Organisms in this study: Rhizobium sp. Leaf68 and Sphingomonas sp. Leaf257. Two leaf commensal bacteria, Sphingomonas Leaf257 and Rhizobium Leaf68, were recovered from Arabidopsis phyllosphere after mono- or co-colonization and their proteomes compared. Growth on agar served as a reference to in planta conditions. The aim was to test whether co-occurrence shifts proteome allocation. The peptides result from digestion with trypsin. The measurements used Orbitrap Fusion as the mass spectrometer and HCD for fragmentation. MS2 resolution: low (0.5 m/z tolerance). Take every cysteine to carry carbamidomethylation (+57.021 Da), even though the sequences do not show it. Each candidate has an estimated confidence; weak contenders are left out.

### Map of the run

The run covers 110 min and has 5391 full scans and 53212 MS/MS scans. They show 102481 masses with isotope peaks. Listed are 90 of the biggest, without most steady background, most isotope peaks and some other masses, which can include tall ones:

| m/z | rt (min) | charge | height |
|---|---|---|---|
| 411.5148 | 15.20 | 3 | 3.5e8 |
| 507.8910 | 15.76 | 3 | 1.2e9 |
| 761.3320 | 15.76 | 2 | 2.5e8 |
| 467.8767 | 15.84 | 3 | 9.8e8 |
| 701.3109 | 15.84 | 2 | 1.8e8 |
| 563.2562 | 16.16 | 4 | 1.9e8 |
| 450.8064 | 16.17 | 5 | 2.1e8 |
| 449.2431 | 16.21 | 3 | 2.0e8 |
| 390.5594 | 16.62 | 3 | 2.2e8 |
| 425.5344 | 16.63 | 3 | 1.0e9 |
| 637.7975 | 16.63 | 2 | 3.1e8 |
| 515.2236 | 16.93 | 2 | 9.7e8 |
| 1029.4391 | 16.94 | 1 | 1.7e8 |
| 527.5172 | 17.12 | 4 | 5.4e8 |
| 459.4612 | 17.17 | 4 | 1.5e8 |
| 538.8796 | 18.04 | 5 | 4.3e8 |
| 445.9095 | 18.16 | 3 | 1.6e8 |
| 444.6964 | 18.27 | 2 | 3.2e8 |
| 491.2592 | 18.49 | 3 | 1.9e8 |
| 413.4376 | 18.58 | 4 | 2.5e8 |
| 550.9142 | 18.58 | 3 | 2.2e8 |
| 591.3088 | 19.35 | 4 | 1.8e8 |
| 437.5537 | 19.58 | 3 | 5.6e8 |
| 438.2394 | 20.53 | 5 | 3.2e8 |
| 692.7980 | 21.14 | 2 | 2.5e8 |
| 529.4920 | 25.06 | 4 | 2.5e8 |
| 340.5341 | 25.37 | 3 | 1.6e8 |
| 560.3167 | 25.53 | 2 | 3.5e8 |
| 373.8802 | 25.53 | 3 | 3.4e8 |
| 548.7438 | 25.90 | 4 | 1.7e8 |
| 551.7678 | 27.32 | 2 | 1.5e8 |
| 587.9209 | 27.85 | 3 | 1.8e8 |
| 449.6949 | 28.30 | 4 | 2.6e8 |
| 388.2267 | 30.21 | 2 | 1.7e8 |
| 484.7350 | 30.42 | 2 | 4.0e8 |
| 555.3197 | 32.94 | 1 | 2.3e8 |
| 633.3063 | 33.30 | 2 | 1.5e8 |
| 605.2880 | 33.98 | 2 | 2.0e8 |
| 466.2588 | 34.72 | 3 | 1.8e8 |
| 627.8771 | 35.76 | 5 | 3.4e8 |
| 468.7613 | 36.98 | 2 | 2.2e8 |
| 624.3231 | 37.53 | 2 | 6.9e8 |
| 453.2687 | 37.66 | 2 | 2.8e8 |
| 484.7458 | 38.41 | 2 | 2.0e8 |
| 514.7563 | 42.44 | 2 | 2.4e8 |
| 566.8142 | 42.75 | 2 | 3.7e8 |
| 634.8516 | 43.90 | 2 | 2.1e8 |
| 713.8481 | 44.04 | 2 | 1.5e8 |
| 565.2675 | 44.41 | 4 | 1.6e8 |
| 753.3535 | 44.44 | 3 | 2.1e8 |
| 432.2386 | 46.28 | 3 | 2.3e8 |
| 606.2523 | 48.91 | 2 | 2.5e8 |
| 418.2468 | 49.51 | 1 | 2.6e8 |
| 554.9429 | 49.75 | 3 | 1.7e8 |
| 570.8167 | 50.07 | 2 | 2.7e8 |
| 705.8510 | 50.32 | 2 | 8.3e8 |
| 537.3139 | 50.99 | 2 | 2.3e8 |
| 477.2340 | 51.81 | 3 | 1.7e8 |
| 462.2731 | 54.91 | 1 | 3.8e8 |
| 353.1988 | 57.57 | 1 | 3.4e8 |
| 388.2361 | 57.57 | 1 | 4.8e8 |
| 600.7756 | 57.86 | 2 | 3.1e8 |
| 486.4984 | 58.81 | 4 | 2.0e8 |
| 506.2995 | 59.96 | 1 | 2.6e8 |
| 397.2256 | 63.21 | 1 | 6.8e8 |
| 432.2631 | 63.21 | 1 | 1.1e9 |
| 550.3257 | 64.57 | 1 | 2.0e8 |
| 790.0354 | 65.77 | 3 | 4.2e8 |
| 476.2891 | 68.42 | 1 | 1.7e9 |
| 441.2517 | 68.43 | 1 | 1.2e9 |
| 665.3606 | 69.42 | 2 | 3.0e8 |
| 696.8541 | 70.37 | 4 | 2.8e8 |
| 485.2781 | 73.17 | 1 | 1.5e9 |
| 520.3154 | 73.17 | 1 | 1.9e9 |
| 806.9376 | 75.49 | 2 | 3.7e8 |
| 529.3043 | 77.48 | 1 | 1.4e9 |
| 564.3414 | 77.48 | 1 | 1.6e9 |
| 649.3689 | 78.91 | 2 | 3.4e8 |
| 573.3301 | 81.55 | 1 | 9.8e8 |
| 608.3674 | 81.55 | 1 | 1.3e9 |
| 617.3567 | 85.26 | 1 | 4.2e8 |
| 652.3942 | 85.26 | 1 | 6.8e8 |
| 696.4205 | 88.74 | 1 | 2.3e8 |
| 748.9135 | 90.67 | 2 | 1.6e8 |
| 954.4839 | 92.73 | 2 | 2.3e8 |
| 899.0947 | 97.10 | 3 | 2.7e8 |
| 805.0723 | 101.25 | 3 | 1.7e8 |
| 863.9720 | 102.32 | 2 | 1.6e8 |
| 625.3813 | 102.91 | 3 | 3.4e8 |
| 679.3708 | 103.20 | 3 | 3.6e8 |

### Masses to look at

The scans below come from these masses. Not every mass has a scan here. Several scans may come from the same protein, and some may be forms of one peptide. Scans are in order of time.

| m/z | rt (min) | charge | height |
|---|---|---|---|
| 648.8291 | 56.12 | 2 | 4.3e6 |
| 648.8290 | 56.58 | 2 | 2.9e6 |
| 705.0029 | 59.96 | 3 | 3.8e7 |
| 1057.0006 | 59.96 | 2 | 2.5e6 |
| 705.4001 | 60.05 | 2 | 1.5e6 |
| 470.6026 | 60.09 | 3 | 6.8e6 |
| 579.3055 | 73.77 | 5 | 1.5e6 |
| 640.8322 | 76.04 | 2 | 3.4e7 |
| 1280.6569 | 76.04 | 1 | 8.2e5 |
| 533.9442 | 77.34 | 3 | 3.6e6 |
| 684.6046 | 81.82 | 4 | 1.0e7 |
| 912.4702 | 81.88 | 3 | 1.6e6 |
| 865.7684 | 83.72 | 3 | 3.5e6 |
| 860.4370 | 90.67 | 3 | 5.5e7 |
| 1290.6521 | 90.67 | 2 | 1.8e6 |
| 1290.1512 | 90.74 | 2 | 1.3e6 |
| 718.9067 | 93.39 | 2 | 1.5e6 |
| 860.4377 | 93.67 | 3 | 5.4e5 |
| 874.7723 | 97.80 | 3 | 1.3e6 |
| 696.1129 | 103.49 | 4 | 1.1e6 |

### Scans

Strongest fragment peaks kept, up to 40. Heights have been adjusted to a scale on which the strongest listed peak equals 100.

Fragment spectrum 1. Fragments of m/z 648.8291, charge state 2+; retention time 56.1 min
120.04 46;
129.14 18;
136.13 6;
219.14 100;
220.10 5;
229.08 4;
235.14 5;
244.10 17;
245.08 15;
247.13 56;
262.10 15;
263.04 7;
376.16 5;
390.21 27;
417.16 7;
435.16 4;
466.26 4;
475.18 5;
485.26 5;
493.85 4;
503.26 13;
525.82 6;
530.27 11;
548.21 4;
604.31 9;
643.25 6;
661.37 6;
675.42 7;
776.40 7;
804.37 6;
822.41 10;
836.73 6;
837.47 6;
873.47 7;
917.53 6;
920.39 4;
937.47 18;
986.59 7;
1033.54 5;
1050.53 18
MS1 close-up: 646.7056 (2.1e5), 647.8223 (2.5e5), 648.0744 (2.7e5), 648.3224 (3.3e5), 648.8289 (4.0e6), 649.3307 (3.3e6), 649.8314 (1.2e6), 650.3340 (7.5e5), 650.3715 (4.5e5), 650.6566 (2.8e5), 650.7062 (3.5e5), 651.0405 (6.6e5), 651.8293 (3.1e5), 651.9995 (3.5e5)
Interpretation: FVIDM[+15.9949]ATLKQD (99%)
From: NAD(P)-dependent alcohol dehydrogenase (N4G62_17210, A0ABU5LV14, Sphingomonas sanguinis)
Annotation: a2 (219.14); b2-H2O (229.08); y2-H2O (244.10); b2 (247.13); y2 (262.10); y3 (390.21); b4 (475.18); y4-H2O (485.26); y4 (503.26); y9++ (525.82); y5 (604.31); b7-H2O (776.40); y7-H2O (804.37); y7 (822.41); y8-NH3 (920.39); y8 (937.47); y9-NH3 (1033.54); y9 (1050.53)

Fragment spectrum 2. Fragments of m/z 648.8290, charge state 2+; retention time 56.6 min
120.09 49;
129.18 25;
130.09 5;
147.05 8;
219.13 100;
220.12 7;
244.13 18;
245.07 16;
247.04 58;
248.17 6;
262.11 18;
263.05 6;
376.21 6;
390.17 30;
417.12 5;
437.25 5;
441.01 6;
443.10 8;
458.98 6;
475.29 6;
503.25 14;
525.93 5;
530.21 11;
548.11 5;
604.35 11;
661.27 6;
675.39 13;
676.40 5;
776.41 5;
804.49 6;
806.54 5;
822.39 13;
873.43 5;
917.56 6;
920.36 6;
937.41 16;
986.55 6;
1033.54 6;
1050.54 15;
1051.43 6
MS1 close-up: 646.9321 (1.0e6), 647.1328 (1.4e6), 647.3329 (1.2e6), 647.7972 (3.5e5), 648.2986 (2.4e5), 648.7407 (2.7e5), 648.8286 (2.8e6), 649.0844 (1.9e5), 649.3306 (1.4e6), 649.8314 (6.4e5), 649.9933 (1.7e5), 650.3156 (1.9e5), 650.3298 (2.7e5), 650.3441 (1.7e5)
Same precursor as scan 1 and at about the same time. Shared peaks include scan 1's y2, y3, y4, y5, y7, y8, y9 and y9++.
Interpretation: FVIDM[+15.9949]ATLKQD (99%)
From: NAD(P)-dependent alcohol dehydrogenase (N4G62_17210, A0ABU5LV14, Sphingomonas sanguinis)
Annotation: a2 (219.13); y2-H2O (244.13); b2 (247.04); y2 (262.11); y3 (390.17); b4 (475.29); y4 (503.25); y9++ (525.93); y5 (604.35); y6 (675.39); y6 13C (676.40); b7-H2O (776.41); y7-H2O (804.49); y7 (822.39); y8-NH3 (920.36); y8 (937.41); y9-NH3 (1033.54); y9 (1050.54); y9 13C (1051.43)

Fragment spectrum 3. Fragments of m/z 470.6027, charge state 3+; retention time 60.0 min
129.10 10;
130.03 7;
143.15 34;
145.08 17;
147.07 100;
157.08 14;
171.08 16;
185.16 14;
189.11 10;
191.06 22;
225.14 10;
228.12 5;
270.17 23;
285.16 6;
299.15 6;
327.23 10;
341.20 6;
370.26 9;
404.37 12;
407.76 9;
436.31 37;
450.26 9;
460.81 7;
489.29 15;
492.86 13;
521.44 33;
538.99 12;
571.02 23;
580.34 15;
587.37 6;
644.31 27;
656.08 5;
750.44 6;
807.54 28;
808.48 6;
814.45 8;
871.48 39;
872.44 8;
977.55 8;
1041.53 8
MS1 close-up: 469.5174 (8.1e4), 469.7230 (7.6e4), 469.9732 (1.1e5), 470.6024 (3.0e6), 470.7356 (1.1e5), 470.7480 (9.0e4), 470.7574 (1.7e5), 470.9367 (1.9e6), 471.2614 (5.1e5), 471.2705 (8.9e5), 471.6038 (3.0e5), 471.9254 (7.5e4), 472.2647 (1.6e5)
Interpretation: VGIVGLGGLGHM[+15.9949]GVK (99%)
From: NAD(P)-dependent alcohol dehydrogenase (N4G62_17210, A0ABU5LV14, Sphingomonas sanguinis)
Annotation: a2 or y1-H2O (129.10); y1 (147.07); b2 (157.08); b4++ (185.16); y2-H2O (228.12); b3 (270.17); y3-H2O (285.16); b7++ (299.15); b8++ (327.23); a4 (341.20); y8++ (407.76); y9++ (436.31); y4 (450.26); y10++ (492.86); y11++ (521.44); y12++ (571.02); y5 (587.37); y6 (644.31); y14++ (656.08); y8 (814.45); y9 (871.48); y9 13C (872.44); y11 (1041.53)

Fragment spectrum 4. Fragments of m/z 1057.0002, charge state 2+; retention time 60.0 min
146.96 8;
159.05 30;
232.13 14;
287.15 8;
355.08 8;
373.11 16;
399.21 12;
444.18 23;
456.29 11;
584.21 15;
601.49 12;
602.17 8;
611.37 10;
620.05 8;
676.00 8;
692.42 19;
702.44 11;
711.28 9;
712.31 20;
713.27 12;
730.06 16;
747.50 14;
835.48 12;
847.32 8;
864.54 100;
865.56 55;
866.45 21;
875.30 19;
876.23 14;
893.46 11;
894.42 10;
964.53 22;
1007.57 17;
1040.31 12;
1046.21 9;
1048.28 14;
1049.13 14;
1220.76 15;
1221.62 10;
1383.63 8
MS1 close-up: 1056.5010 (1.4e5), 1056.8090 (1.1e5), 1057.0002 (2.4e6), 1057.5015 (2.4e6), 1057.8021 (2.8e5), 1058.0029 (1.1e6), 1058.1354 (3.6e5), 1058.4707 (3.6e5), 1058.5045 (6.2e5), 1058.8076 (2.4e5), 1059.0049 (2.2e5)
Interpretation: GEWAGTQYPCVPGHEIVGR (90%)
From: NAD(P)-dependent alcohol dehydrogenase (N4G62_17210, A0ABU5LV14, Sphingomonas sanguinis)
Annotation: y2 (232.13); b3-H2O (355.08); b3 (373.11); b4 or y4 (444.18); b6-H2O (584.21); b6 (602.17); y12++ or y6-H2O (692.42); a7 (702.44); b7-H2O (712.31); b7 (730.06); y13-H2O++ (747.50); y15++ or b15++ (835.48); y8-NH3 (847.32); y8 (864.54); y8 13C (865.56); b8-H2O (875.30); b8 (893.46); precursor-H2O++ (1048.28); y11 (1220.76); y11 13C (1221.62); y12 (1383.63)

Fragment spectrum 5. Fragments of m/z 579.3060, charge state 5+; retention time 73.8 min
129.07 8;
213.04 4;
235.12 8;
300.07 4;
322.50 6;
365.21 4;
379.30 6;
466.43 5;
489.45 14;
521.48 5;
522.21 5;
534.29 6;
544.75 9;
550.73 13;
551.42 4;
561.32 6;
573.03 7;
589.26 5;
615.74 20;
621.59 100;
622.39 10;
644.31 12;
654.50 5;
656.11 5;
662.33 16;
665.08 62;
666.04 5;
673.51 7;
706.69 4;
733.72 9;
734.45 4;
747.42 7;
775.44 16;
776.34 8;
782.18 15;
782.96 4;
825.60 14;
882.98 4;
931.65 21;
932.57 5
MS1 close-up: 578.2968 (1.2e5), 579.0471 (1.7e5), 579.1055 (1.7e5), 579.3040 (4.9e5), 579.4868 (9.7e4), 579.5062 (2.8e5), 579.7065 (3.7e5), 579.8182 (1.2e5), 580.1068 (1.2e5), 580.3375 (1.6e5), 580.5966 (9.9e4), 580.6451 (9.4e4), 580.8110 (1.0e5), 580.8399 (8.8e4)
Interpretation: RDGTMTLVGVPDSPHPSPSVGNLVFRR isolated at M+1 (99%)
From: NAD(P)-dependent alcohol dehydrogenase (N4G62_17210, A0ABU5LV14, Sphingomonas sanguinis)
Annotation: a1 (129.07); b9++ (466.43); y13+++ (489.45); y15+++ (550.73); b5 (561.32); y10++ (573.03); y16+++ (589.26); y17+++ (621.59); b6-H2O (644.31); y18+++ (654.50); b6 (662.33); y12++ or b13++ (665.08); y13++ (733.72); a7 (747.42); b7 (775.44); b7 13C (776.34); y14++ (782.18); y15++ (825.60); y16++ (882.98); y17++ or b9 (931.65)

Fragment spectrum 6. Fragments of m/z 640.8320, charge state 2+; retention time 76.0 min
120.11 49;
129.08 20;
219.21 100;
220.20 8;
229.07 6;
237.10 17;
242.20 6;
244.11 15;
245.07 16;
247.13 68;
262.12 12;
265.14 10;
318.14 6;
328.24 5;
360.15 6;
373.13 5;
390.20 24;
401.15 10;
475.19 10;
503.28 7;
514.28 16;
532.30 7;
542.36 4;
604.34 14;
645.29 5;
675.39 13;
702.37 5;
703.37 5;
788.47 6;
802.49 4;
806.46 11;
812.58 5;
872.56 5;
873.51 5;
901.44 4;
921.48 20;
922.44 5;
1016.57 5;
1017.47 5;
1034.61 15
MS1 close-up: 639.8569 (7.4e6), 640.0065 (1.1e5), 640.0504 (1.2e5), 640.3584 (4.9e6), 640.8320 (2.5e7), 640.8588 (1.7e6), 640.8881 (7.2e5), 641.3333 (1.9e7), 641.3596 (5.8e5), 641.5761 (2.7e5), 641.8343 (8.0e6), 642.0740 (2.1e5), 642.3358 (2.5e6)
Relative to scan 2, the neutral mass is about 15.99 Da lighter. The peaks in common include that scan's b2, b4, y2, y3, y4, y5 and y6. Moved by the same mass: scan 2's y7 to 806.46, y8 to 921.48, y9 to 1034.61.
Interpretation: FVIDMATLKQD (99%)
From: NAD(P)-dependent alcohol dehydrogenase (N4G62_17210, A0ABU5LV14, Sphingomonas sanguinis)
Annotation: a2 (219.21); b2-H2O (229.07); y2-H2O (244.11); y2-NH3 (245.07); b2 (247.13); y2 (262.12); b3 (360.15); y3-NH3 (373.13); y3 (390.20); b4 (475.19); y4 (503.28); y5 (604.34); y6 (675.39); y7-H2O (788.47); y7 (806.46); b8-H2O (873.51); y8 (921.48); y8 13C (922.44); y9-H2O (1016.57); y9-NH3 (1017.47); y9 (1034.61)

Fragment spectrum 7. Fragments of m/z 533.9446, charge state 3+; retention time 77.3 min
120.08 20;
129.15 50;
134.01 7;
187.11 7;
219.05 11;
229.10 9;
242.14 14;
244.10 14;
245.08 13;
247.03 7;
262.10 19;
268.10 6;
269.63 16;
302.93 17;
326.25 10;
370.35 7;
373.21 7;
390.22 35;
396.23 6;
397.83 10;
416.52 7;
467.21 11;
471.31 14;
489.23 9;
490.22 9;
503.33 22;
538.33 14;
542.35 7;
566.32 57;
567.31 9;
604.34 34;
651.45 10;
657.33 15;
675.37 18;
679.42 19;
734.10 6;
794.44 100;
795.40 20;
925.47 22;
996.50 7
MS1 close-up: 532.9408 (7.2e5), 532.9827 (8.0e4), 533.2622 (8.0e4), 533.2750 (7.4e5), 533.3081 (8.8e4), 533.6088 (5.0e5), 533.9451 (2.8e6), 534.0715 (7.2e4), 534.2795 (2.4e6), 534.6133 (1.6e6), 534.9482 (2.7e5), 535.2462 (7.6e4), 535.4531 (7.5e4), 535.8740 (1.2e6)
Compared with scan 6, this peptide measures about 319.16 Da heavier. Shared peaks include that scan's y2, y3, y4, y5 and y6. Shifted by that mass: scan 6's b2 to 566.32 (b4 here), b3 to 679.42 (b5 here), b4 to 794.44 (b6 here).
Interpretation: YRFVIDMATLKQD (99%)
From: NAD(P)-dependent alcohol dehydrogenase (N4G62_17210, A0ABU5LV14, Sphingomonas sanguinis)
Annotation: imm(F) (120.08); y1 (134.01); y2-H2O (244.10); y2 (262.10); y5++ (302.93); y3-NH3 (373.21); y3 (390.22); b6++ (397.83); b3 (467.21); y4 (503.33); a4 (538.33); b4 (566.32); y5 (604.34); a5 (651.45); y6-H2O (657.33); y6 (675.37); b5 (679.42); b12++ (734.10); b6 (794.44); b6 13C (795.40); b7 (925.47); b8 (996.50)

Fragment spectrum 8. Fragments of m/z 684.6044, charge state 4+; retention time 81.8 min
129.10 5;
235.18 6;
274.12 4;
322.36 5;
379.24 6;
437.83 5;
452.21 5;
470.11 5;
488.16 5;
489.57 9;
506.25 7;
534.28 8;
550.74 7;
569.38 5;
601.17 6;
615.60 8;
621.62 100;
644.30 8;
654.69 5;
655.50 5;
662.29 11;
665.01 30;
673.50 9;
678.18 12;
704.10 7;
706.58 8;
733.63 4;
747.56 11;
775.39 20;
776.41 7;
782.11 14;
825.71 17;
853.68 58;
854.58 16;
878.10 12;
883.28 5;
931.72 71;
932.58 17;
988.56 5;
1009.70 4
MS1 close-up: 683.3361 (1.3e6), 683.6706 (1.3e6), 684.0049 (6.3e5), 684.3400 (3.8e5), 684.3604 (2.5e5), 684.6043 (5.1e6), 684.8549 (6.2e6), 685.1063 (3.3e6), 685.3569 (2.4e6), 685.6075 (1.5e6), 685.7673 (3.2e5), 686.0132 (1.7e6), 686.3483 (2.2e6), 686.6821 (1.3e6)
Interpretation: RDGTMTLVGVPDSPHPSPSVGNLVFR (98%)
From: NAD(P)-dependent alcohol dehydrogenase (N4G62_17210, A0ABU5LV14, Sphingomonas sanguinis)
Annotation: a1 (129.10); y2 (322.36); b8++ (437.83); y4 (534.28); y16+++ (569.38); y18+++ or b12++ (621.62); b6-H2O (644.30); y12++ (655.50); b6 (662.29); b13++ (665.01); y13++ (704.10); y14++ (747.56); b7 (775.39); b7 13C (776.41); b15++ (782.11); y16++ (853.68); y18++ (931.72); y9 (988.56)

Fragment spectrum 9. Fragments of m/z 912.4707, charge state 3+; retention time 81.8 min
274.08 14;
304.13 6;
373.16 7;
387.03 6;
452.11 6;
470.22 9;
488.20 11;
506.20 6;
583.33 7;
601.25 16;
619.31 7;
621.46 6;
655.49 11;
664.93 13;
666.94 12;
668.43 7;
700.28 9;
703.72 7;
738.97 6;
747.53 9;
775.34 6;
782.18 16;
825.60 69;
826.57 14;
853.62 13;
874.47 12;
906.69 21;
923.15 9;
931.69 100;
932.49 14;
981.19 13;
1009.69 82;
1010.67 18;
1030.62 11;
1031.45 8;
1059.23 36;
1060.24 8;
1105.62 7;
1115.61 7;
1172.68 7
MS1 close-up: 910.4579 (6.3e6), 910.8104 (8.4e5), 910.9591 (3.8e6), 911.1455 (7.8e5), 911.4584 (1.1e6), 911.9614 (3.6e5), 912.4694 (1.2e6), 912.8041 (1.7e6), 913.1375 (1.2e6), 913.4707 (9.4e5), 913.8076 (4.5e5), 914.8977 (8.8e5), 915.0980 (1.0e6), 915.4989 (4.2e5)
Interpretation: unknown

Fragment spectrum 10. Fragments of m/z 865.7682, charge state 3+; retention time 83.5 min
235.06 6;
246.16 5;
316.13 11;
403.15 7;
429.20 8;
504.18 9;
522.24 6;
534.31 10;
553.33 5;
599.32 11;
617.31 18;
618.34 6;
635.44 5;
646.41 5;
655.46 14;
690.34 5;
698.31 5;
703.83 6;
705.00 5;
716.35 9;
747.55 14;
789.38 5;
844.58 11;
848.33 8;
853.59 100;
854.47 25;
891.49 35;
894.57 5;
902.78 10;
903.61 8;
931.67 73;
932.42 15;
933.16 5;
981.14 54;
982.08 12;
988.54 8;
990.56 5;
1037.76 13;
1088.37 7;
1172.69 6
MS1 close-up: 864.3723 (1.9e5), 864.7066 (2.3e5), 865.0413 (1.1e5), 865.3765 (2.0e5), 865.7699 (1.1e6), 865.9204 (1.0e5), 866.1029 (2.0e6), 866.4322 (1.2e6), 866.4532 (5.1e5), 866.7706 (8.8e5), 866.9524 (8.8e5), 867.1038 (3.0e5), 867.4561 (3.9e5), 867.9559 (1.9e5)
Compared with scan 8, this peptide measures about 140.11 Da lighter. The peaks in common include scan 8's y4, y9, y12++, y14++, y16++ and y18++. Moved by the same mass: scan 8's b6 to 522.24 (b5 here).
Interpretation: DGTM[+15.9949]TLVGVPDSPHPSPSVGNLVFR (99%)
From: NAD(P)-dependent alcohol dehydrogenase (N4G62_17210, A0ABU5LV14, Sphingomonas sanguinis)
Annotation: a3 (246.16); b5-H2O (504.18); b5 (522.24); y4 (534.31); b6-H2O (617.31); b6-H2O 13C (618.34); y12-H2O++ (646.41); y12++ (655.46); b7-H2O (716.35); y14++ (747.55); y16++ (853.59); y8 (891.49); y17++ (902.78); y18++ (931.67); y19++ (981.14); y9 (988.54); y20++ (1037.76); y11 (1172.69)

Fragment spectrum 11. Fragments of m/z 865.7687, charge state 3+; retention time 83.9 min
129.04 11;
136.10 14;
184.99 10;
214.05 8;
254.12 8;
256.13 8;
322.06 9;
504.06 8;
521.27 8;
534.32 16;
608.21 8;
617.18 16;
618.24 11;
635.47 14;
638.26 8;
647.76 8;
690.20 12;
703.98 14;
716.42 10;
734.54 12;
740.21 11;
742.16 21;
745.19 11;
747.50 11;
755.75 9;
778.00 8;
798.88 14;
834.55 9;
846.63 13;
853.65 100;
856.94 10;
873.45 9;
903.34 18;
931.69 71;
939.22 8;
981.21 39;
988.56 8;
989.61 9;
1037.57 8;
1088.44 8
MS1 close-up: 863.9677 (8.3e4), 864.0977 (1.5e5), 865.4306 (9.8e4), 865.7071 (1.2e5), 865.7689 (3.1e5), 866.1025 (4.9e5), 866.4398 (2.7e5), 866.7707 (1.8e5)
Same precursor as scan 10 and at about the same time. The peaks in common include that scan's y4, y9, y14++, y16++, y18++, y19++ and y20++.
Interpretation: DGTM[+15.9949]TLVGVPDSPHPSPSVGNLVFR (90%)
From: NAD(P)-dependent alcohol dehydrogenase (N4G62_17210, A0ABU5LV14, Sphingomonas sanguinis)
Annotation: b3-H2O (256.13); y4 (534.32); b6 (635.47); b7-H2O (716.42); b7 (734.54); y14++ (747.50); y16++ (853.65); y17++ (903.34); y18++ (931.69); y19++ (981.21); y9 (988.56); y20++ (1037.57)

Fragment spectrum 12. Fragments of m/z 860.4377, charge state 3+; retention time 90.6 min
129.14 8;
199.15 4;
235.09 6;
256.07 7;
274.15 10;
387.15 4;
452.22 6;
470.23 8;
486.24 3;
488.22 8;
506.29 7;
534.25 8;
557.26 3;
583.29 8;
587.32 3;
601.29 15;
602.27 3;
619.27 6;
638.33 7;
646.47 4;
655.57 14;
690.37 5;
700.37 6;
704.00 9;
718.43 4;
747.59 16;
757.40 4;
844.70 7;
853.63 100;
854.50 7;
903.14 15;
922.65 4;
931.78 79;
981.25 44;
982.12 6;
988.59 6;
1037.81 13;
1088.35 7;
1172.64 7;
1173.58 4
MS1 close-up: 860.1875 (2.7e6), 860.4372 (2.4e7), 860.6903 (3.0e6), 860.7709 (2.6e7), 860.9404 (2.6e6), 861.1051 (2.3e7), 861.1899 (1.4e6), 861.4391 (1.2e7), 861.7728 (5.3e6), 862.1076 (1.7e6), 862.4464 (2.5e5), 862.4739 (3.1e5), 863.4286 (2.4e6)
Against scan 10, this peptide measures about 15.99 Da lighter. Shared peaks include scan 10's y11, y12++, y14++, y16++, y17++, y18++, y19++ and y20++. Moved by the same mass: that scan's b5 to 506.29.
Interpretation: DGTMTLVGVPDSPHPSPSVGNLVFR (99%)
From: NAD(P)-dependent alcohol dehydrogenase (N4G62_17210, A0ABU5LV14, Sphingomonas sanguinis)
Annotation: b3-H2O (256.07); b3 (274.15); b4-H2O (387.15); b5-H2O (488.22); b5 (506.29); y4 (534.25); b6-H2O (601.29); b6-H2O 13C (602.27); b6 (619.27); y12-H2O++ (646.47); y12++ (655.57); a7 (690.37); b7-H2O (700.37); y13++ (704.00); b7 (718.43); y14++ (747.59); b8-H2O (757.40); y16++ (853.63); y17++ (903.14); y18-H2O++ (922.65); y18++ (931.78); y19++ (981.25); y9 (988.59); y20++ (1037.81); y21++ (1088.35); y11 (1172.64); b12 (1173.58)

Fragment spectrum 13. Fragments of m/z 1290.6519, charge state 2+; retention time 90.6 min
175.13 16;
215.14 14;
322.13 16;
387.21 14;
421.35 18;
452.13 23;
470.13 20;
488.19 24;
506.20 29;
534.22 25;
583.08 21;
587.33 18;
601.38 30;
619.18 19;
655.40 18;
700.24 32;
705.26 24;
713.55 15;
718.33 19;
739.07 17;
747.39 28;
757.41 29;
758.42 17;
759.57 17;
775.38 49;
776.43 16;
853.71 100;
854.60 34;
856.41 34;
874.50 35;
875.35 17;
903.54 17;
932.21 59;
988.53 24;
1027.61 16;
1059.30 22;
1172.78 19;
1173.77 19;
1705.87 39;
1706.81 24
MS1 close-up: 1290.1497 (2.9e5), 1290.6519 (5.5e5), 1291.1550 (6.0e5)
Interpretation: DGTMTLVGVPDSPHPSPSVGNLVFR isolated at M+1 (99%)
From: NAD(P)-dependent alcohol dehydrogenase (N4G62_17210, A0ABU5LV14, Sphingomonas sanguinis)
Annotation: y1 (175.13); y2 (322.13); b4-H2O (387.21); y3 (421.35); b5-H2O (488.19); b5 (506.20); y4 (534.22); b6-H2O (601.38); b6 (619.18); y12++ (655.40); b7-H2O (700.24); y6 (705.26); b7 (718.33); a8 or y14++ (747.39); b8-H2O (757.41); b8-H2O 13C (758.42); b8 (775.38); b8 13C (776.43); y16++ (853.71); b9-H2O (856.41); b9 (874.50); b9 13C (875.35); y9 (988.53); y11 (1172.78); y16 (1705.87); y16 13C (1706.81)

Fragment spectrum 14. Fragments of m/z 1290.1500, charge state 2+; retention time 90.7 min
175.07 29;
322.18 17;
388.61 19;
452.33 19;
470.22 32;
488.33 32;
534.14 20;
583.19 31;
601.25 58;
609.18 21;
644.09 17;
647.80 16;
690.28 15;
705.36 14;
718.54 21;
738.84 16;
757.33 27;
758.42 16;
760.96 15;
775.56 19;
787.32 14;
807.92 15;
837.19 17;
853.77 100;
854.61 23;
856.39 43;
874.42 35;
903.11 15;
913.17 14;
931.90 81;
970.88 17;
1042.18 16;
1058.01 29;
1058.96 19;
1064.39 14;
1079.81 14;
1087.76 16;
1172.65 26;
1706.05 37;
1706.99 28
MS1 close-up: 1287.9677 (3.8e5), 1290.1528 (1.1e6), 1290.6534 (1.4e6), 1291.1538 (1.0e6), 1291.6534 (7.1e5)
Same neutral mass as scan 12, in a different charge state and at about the same time. The peaks in common include scan 12's b7, y4, y11, y16++, y17++ and y18++.
Interpretation: DGTMTLVGVPDSPHPSPSVGNLVFR (90%)
From: NAD(P)-dependent alcohol dehydrogenase (N4G62_17210, A0ABU5LV14, Sphingomonas sanguinis)
Annotation: y1 (175.07); y2 (322.18); b5-H2O (488.33); y4 (534.14); b6-H2O (601.25); a7 (690.28); y6 (705.36); b7 (718.54); b8-H2O (757.33); b8-H2O 13C (758.42); b8 (775.56); y7-NH3 or b16-H2O++ (787.32); y16++ (853.77); b9-H2O (856.39); b9 (874.42); y17++ (903.11); y18++ (931.90); y11 (1172.65); y16 (1706.05); y16 13C (1706.99)

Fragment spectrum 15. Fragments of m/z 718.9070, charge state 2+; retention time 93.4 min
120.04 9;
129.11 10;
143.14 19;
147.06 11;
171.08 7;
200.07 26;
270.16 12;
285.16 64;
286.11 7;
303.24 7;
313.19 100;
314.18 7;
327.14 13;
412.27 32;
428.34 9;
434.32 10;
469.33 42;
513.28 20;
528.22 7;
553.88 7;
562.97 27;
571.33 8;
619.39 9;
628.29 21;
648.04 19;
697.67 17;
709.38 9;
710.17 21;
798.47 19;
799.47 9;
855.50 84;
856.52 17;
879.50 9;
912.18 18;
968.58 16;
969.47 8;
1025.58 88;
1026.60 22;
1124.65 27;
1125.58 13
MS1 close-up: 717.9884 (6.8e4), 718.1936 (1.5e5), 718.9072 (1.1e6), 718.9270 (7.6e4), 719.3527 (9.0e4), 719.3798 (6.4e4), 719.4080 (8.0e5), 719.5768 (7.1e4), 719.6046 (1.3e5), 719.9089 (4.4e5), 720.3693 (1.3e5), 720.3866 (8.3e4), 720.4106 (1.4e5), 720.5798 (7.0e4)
Interpretation: [+43.0058]-VGIVGLGGLGHMGVK (90%)
From: NAD(P)-dependent alcohol dehydrogenase (N4G62_17210, A0ABU5LV14, Sphingomonas sanguinis)
Annotation: y1-H2O (129.11); b1 (143.14); y1 (147.06); b2 (200.07); a3 (285.16); y3 (303.24); b3 (313.19); b4 (412.27); y9++ (428.34); y4 (434.32); b5 (469.33); y11++ (513.28); y12++ (562.97); y5 (571.33); y13++ (619.39); y6 (628.29); y14++ (648.04); precursor-H2O++ (710.17); y8 (798.47); y8 13C (799.47); y9 (855.50); y9 13C (856.52); y10 (968.58); y10 13C (969.47); y11 (1025.58); y11 13C (1026.60); y12 (1124.65); y12 13C (1125.58)

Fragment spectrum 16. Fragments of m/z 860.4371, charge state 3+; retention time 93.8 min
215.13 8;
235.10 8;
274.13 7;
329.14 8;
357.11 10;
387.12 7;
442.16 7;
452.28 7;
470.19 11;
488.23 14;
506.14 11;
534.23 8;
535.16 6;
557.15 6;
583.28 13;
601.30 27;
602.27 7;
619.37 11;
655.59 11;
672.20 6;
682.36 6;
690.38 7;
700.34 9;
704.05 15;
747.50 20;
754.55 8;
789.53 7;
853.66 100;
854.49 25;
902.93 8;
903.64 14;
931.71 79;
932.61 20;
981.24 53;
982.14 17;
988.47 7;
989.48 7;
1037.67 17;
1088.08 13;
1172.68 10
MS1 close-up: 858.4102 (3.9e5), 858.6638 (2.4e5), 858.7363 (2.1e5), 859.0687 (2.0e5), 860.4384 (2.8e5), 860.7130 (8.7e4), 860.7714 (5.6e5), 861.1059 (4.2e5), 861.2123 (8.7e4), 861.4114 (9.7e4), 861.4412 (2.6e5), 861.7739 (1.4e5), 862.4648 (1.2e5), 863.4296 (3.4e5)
The same precursor as scan 12, but 3 min later. Shared peaks include that scan's y13++, y14++, y16++, y17++, y18++, y19++, y20++ and y21++.
Interpretation: DGTMTLVGVPDSPHPSPSVGNLVFR (99%)
From: NAD(P)-dependent alcohol dehydrogenase (N4G62_17210, A0ABU5LV14, Sphingomonas sanguinis)
Annotation: b3 (274.13); b4-H2O (387.12); b5-H2O (488.23); b5 (506.14); y4 (534.23); b6-H2O (601.30); b6-H2O 13C (602.27); b6 (619.37); y12++ (655.59); a7 (690.38); b7-H2O (700.34); y13++ (704.05); y14++ (747.50); y16++ (853.66); y17++ (902.93); y18++ (931.71); y19++ (981.24); y9 (988.47); y20++ (1037.67); y21++ (1088.08); y11 (1172.68)

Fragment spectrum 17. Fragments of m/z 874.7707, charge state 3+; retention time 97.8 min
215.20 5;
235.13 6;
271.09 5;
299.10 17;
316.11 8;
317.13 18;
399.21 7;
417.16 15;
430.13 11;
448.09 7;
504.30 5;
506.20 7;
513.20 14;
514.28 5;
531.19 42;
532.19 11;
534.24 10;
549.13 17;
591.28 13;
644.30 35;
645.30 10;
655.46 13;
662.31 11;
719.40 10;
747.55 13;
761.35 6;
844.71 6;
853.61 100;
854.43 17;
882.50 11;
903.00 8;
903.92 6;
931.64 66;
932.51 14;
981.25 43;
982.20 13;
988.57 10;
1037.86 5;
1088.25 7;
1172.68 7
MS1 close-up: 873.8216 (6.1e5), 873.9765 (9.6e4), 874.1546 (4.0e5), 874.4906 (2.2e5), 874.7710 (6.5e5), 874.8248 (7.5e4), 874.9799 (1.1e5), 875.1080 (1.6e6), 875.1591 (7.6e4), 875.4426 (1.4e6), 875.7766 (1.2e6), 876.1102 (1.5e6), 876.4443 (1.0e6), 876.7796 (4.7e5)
Compared with scan 12, the neutral mass is about 43.00 Da heavier. Shared peaks include that scan's y12++, y14++, y16++, y17++, y18++, y19++, y20++ and y21++. Shifted by that mass: scan 12's b3 to 317.13, b5 to 549.13, b6 to 662.31, b7 to 761.35.
Interpretation: [+43.0058]-DGTMTLVGVPDSPHPSPSVGNLVFR (85%)
From: NAD(P)-dependent alcohol dehydrogenase (N4G62_17210, A0ABU5LV14, Sphingomonas sanguinis)
Annotation: b3-H2O (299.10); b3 (317.13); b4-H2O (430.13); b4 (448.09); b5-H2O (531.19); b5-H2O 13C (532.19); y4 (534.24); b5 (549.13); b6-H2O (644.30); b6-H2O 13C (645.30); y12++ (655.46); b6 (662.31); y14++ (747.55); b7 (761.35); y16++ (853.61); y17++ (903.00); y18++ (931.64); y19++ (981.25); y9 (988.57); y20++ (1037.86); y21++ (1088.25); y11 (1172.68)

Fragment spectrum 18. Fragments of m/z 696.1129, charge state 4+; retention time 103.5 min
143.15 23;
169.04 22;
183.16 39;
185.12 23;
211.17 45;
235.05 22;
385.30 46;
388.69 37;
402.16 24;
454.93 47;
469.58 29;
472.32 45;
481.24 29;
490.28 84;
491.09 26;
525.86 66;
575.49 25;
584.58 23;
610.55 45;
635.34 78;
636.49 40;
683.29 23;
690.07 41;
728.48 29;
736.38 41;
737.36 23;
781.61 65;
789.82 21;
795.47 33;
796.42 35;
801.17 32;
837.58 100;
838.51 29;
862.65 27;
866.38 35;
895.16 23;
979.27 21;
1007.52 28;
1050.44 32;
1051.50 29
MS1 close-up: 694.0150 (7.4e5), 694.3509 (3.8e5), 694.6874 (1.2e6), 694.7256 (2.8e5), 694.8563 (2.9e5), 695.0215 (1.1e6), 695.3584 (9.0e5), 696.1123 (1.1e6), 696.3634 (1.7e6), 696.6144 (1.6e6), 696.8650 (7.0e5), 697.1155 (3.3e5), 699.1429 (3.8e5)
Interpretation: INHDEADLAAVAPLLCAGITTYSPLR (99%)
From: NAD(P)-dependent alcohol dehydrogenase (N4G62_17210, A0ABU5LV14, Sphingomonas sanguinis)
Annotation: b3++ (183.16); b2-NH3 (211.17); y3 (385.30); b8++ (454.93); y4 (472.32); b9++ (490.28); b10++ (525.86); b11++ (575.49); y5 (635.34); y5 13C (636.49); y6 (736.38); y6 13C (737.36); y14++ (781.61); b7 (795.47); y7 (837.58); y7 13C (838.51); y16++ (866.38); y9 (1007.52); b10 (1050.44)

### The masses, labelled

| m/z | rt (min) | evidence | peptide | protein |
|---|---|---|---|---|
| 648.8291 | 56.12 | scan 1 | FVIDM[+15.9949]ATLKQD | NAD(P)-dependent alcohol dehydrogenase (A0ABU5LV14) |
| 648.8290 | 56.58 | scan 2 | FVIDM[+15.9949]ATLKQD | NAD(P)-dependent alcohol dehydrogenase (A0ABU5LV14) |
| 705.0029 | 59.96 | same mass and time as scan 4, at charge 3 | GEWAGTQYPCVPGHEIVGR | NAD(P)-dependent alcohol dehydrogenase (A0ABU5LV14) |
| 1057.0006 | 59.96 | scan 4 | GEWAGTQYPCVPGHEIVGR | NAD(P)-dependent alcohol dehydrogenase (A0ABU5LV14) |
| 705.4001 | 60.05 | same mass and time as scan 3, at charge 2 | VGIVGLGGLGHM[+15.9949]GVK | NAD(P)-dependent alcohol dehydrogenase (A0ABU5LV14) |
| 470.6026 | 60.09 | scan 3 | VGIVGLGGLGHM[+15.9949]GVK | NAD(P)-dependent alcohol dehydrogenase (A0ABU5LV14) |
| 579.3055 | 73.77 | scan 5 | RDGTMTLVGVPDSPHPSPSVGNLVFRR isolated at M+1 | NAD(P)-dependent alcohol dehydrogenase (A0ABU5LV14) |
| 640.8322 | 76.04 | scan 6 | FVIDMATLKQD | NAD(P)-dependent alcohol dehydrogenase (A0ABU5LV14) |
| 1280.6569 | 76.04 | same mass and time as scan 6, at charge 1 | FVIDMATLKQD | NAD(P)-dependent alcohol dehydrogenase (A0ABU5LV14) |
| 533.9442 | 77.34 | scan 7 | YRFVIDMATLKQD | NAD(P)-dependent alcohol dehydrogenase (A0ABU5LV14) |
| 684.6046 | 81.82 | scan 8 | RDGTMTLVGVPDSPHPSPSVGNLVFR | NAD(P)-dependent alcohol dehydrogenase (A0ABU5LV14) |
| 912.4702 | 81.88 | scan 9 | unlabelled | - |
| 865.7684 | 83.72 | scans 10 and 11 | DGTM[+15.9949]TLVGVPDSPHPSPSVGNLVFR | NAD(P)-dependent alcohol dehydrogenase (A0ABU5LV14) |
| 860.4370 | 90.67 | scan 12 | DGTMTLVGVPDSPHPSPSVGNLVFR | NAD(P)-dependent alcohol dehydrogenase (A0ABU5LV14) |
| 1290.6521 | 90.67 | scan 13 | DGTMTLVGVPDSPHPSPSVGNLVFR isolated at M+1 | NAD(P)-dependent alcohol dehydrogenase (A0ABU5LV14) |
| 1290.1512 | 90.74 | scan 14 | DGTMTLVGVPDSPHPSPSVGNLVFR | NAD(P)-dependent alcohol dehydrogenase (A0ABU5LV14) |
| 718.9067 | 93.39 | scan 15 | [+43.0058]-VGIVGLGGLGHMGVK | NAD(P)-dependent alcohol dehydrogenase (A0ABU5LV14) |
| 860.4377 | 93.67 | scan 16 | DGTMTLVGVPDSPHPSPSVGNLVFR | NAD(P)-dependent alcohol dehydrogenase (A0ABU5LV14) |
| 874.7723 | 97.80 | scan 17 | [+43.0058]-DGTMTLVGVPDSPHPSPSVGNLVFR | NAD(P)-dependent alcohol dehydrogenase (A0ABU5LV14) |
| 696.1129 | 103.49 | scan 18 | INHDEADLAAVAPLLCAGITTYSPLR | NAD(P)-dependent alcohol dehydrogenase (A0ABU5LV14) |

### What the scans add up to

- Scans 1, 2, 3, 4, 5, 6, 7, 8, 10, 11, 12, 13, 14, 15, 16, 17 and 18: 8 peptides of NAD(P)-dependent alcohol dehydrogenase (N4G62_17210, A0ABU5LV14, Sphingomonas sanguinis). These scans cover residues 51-69, 147-172, 182-196, 264-290 and 342-354 of its 354 residues.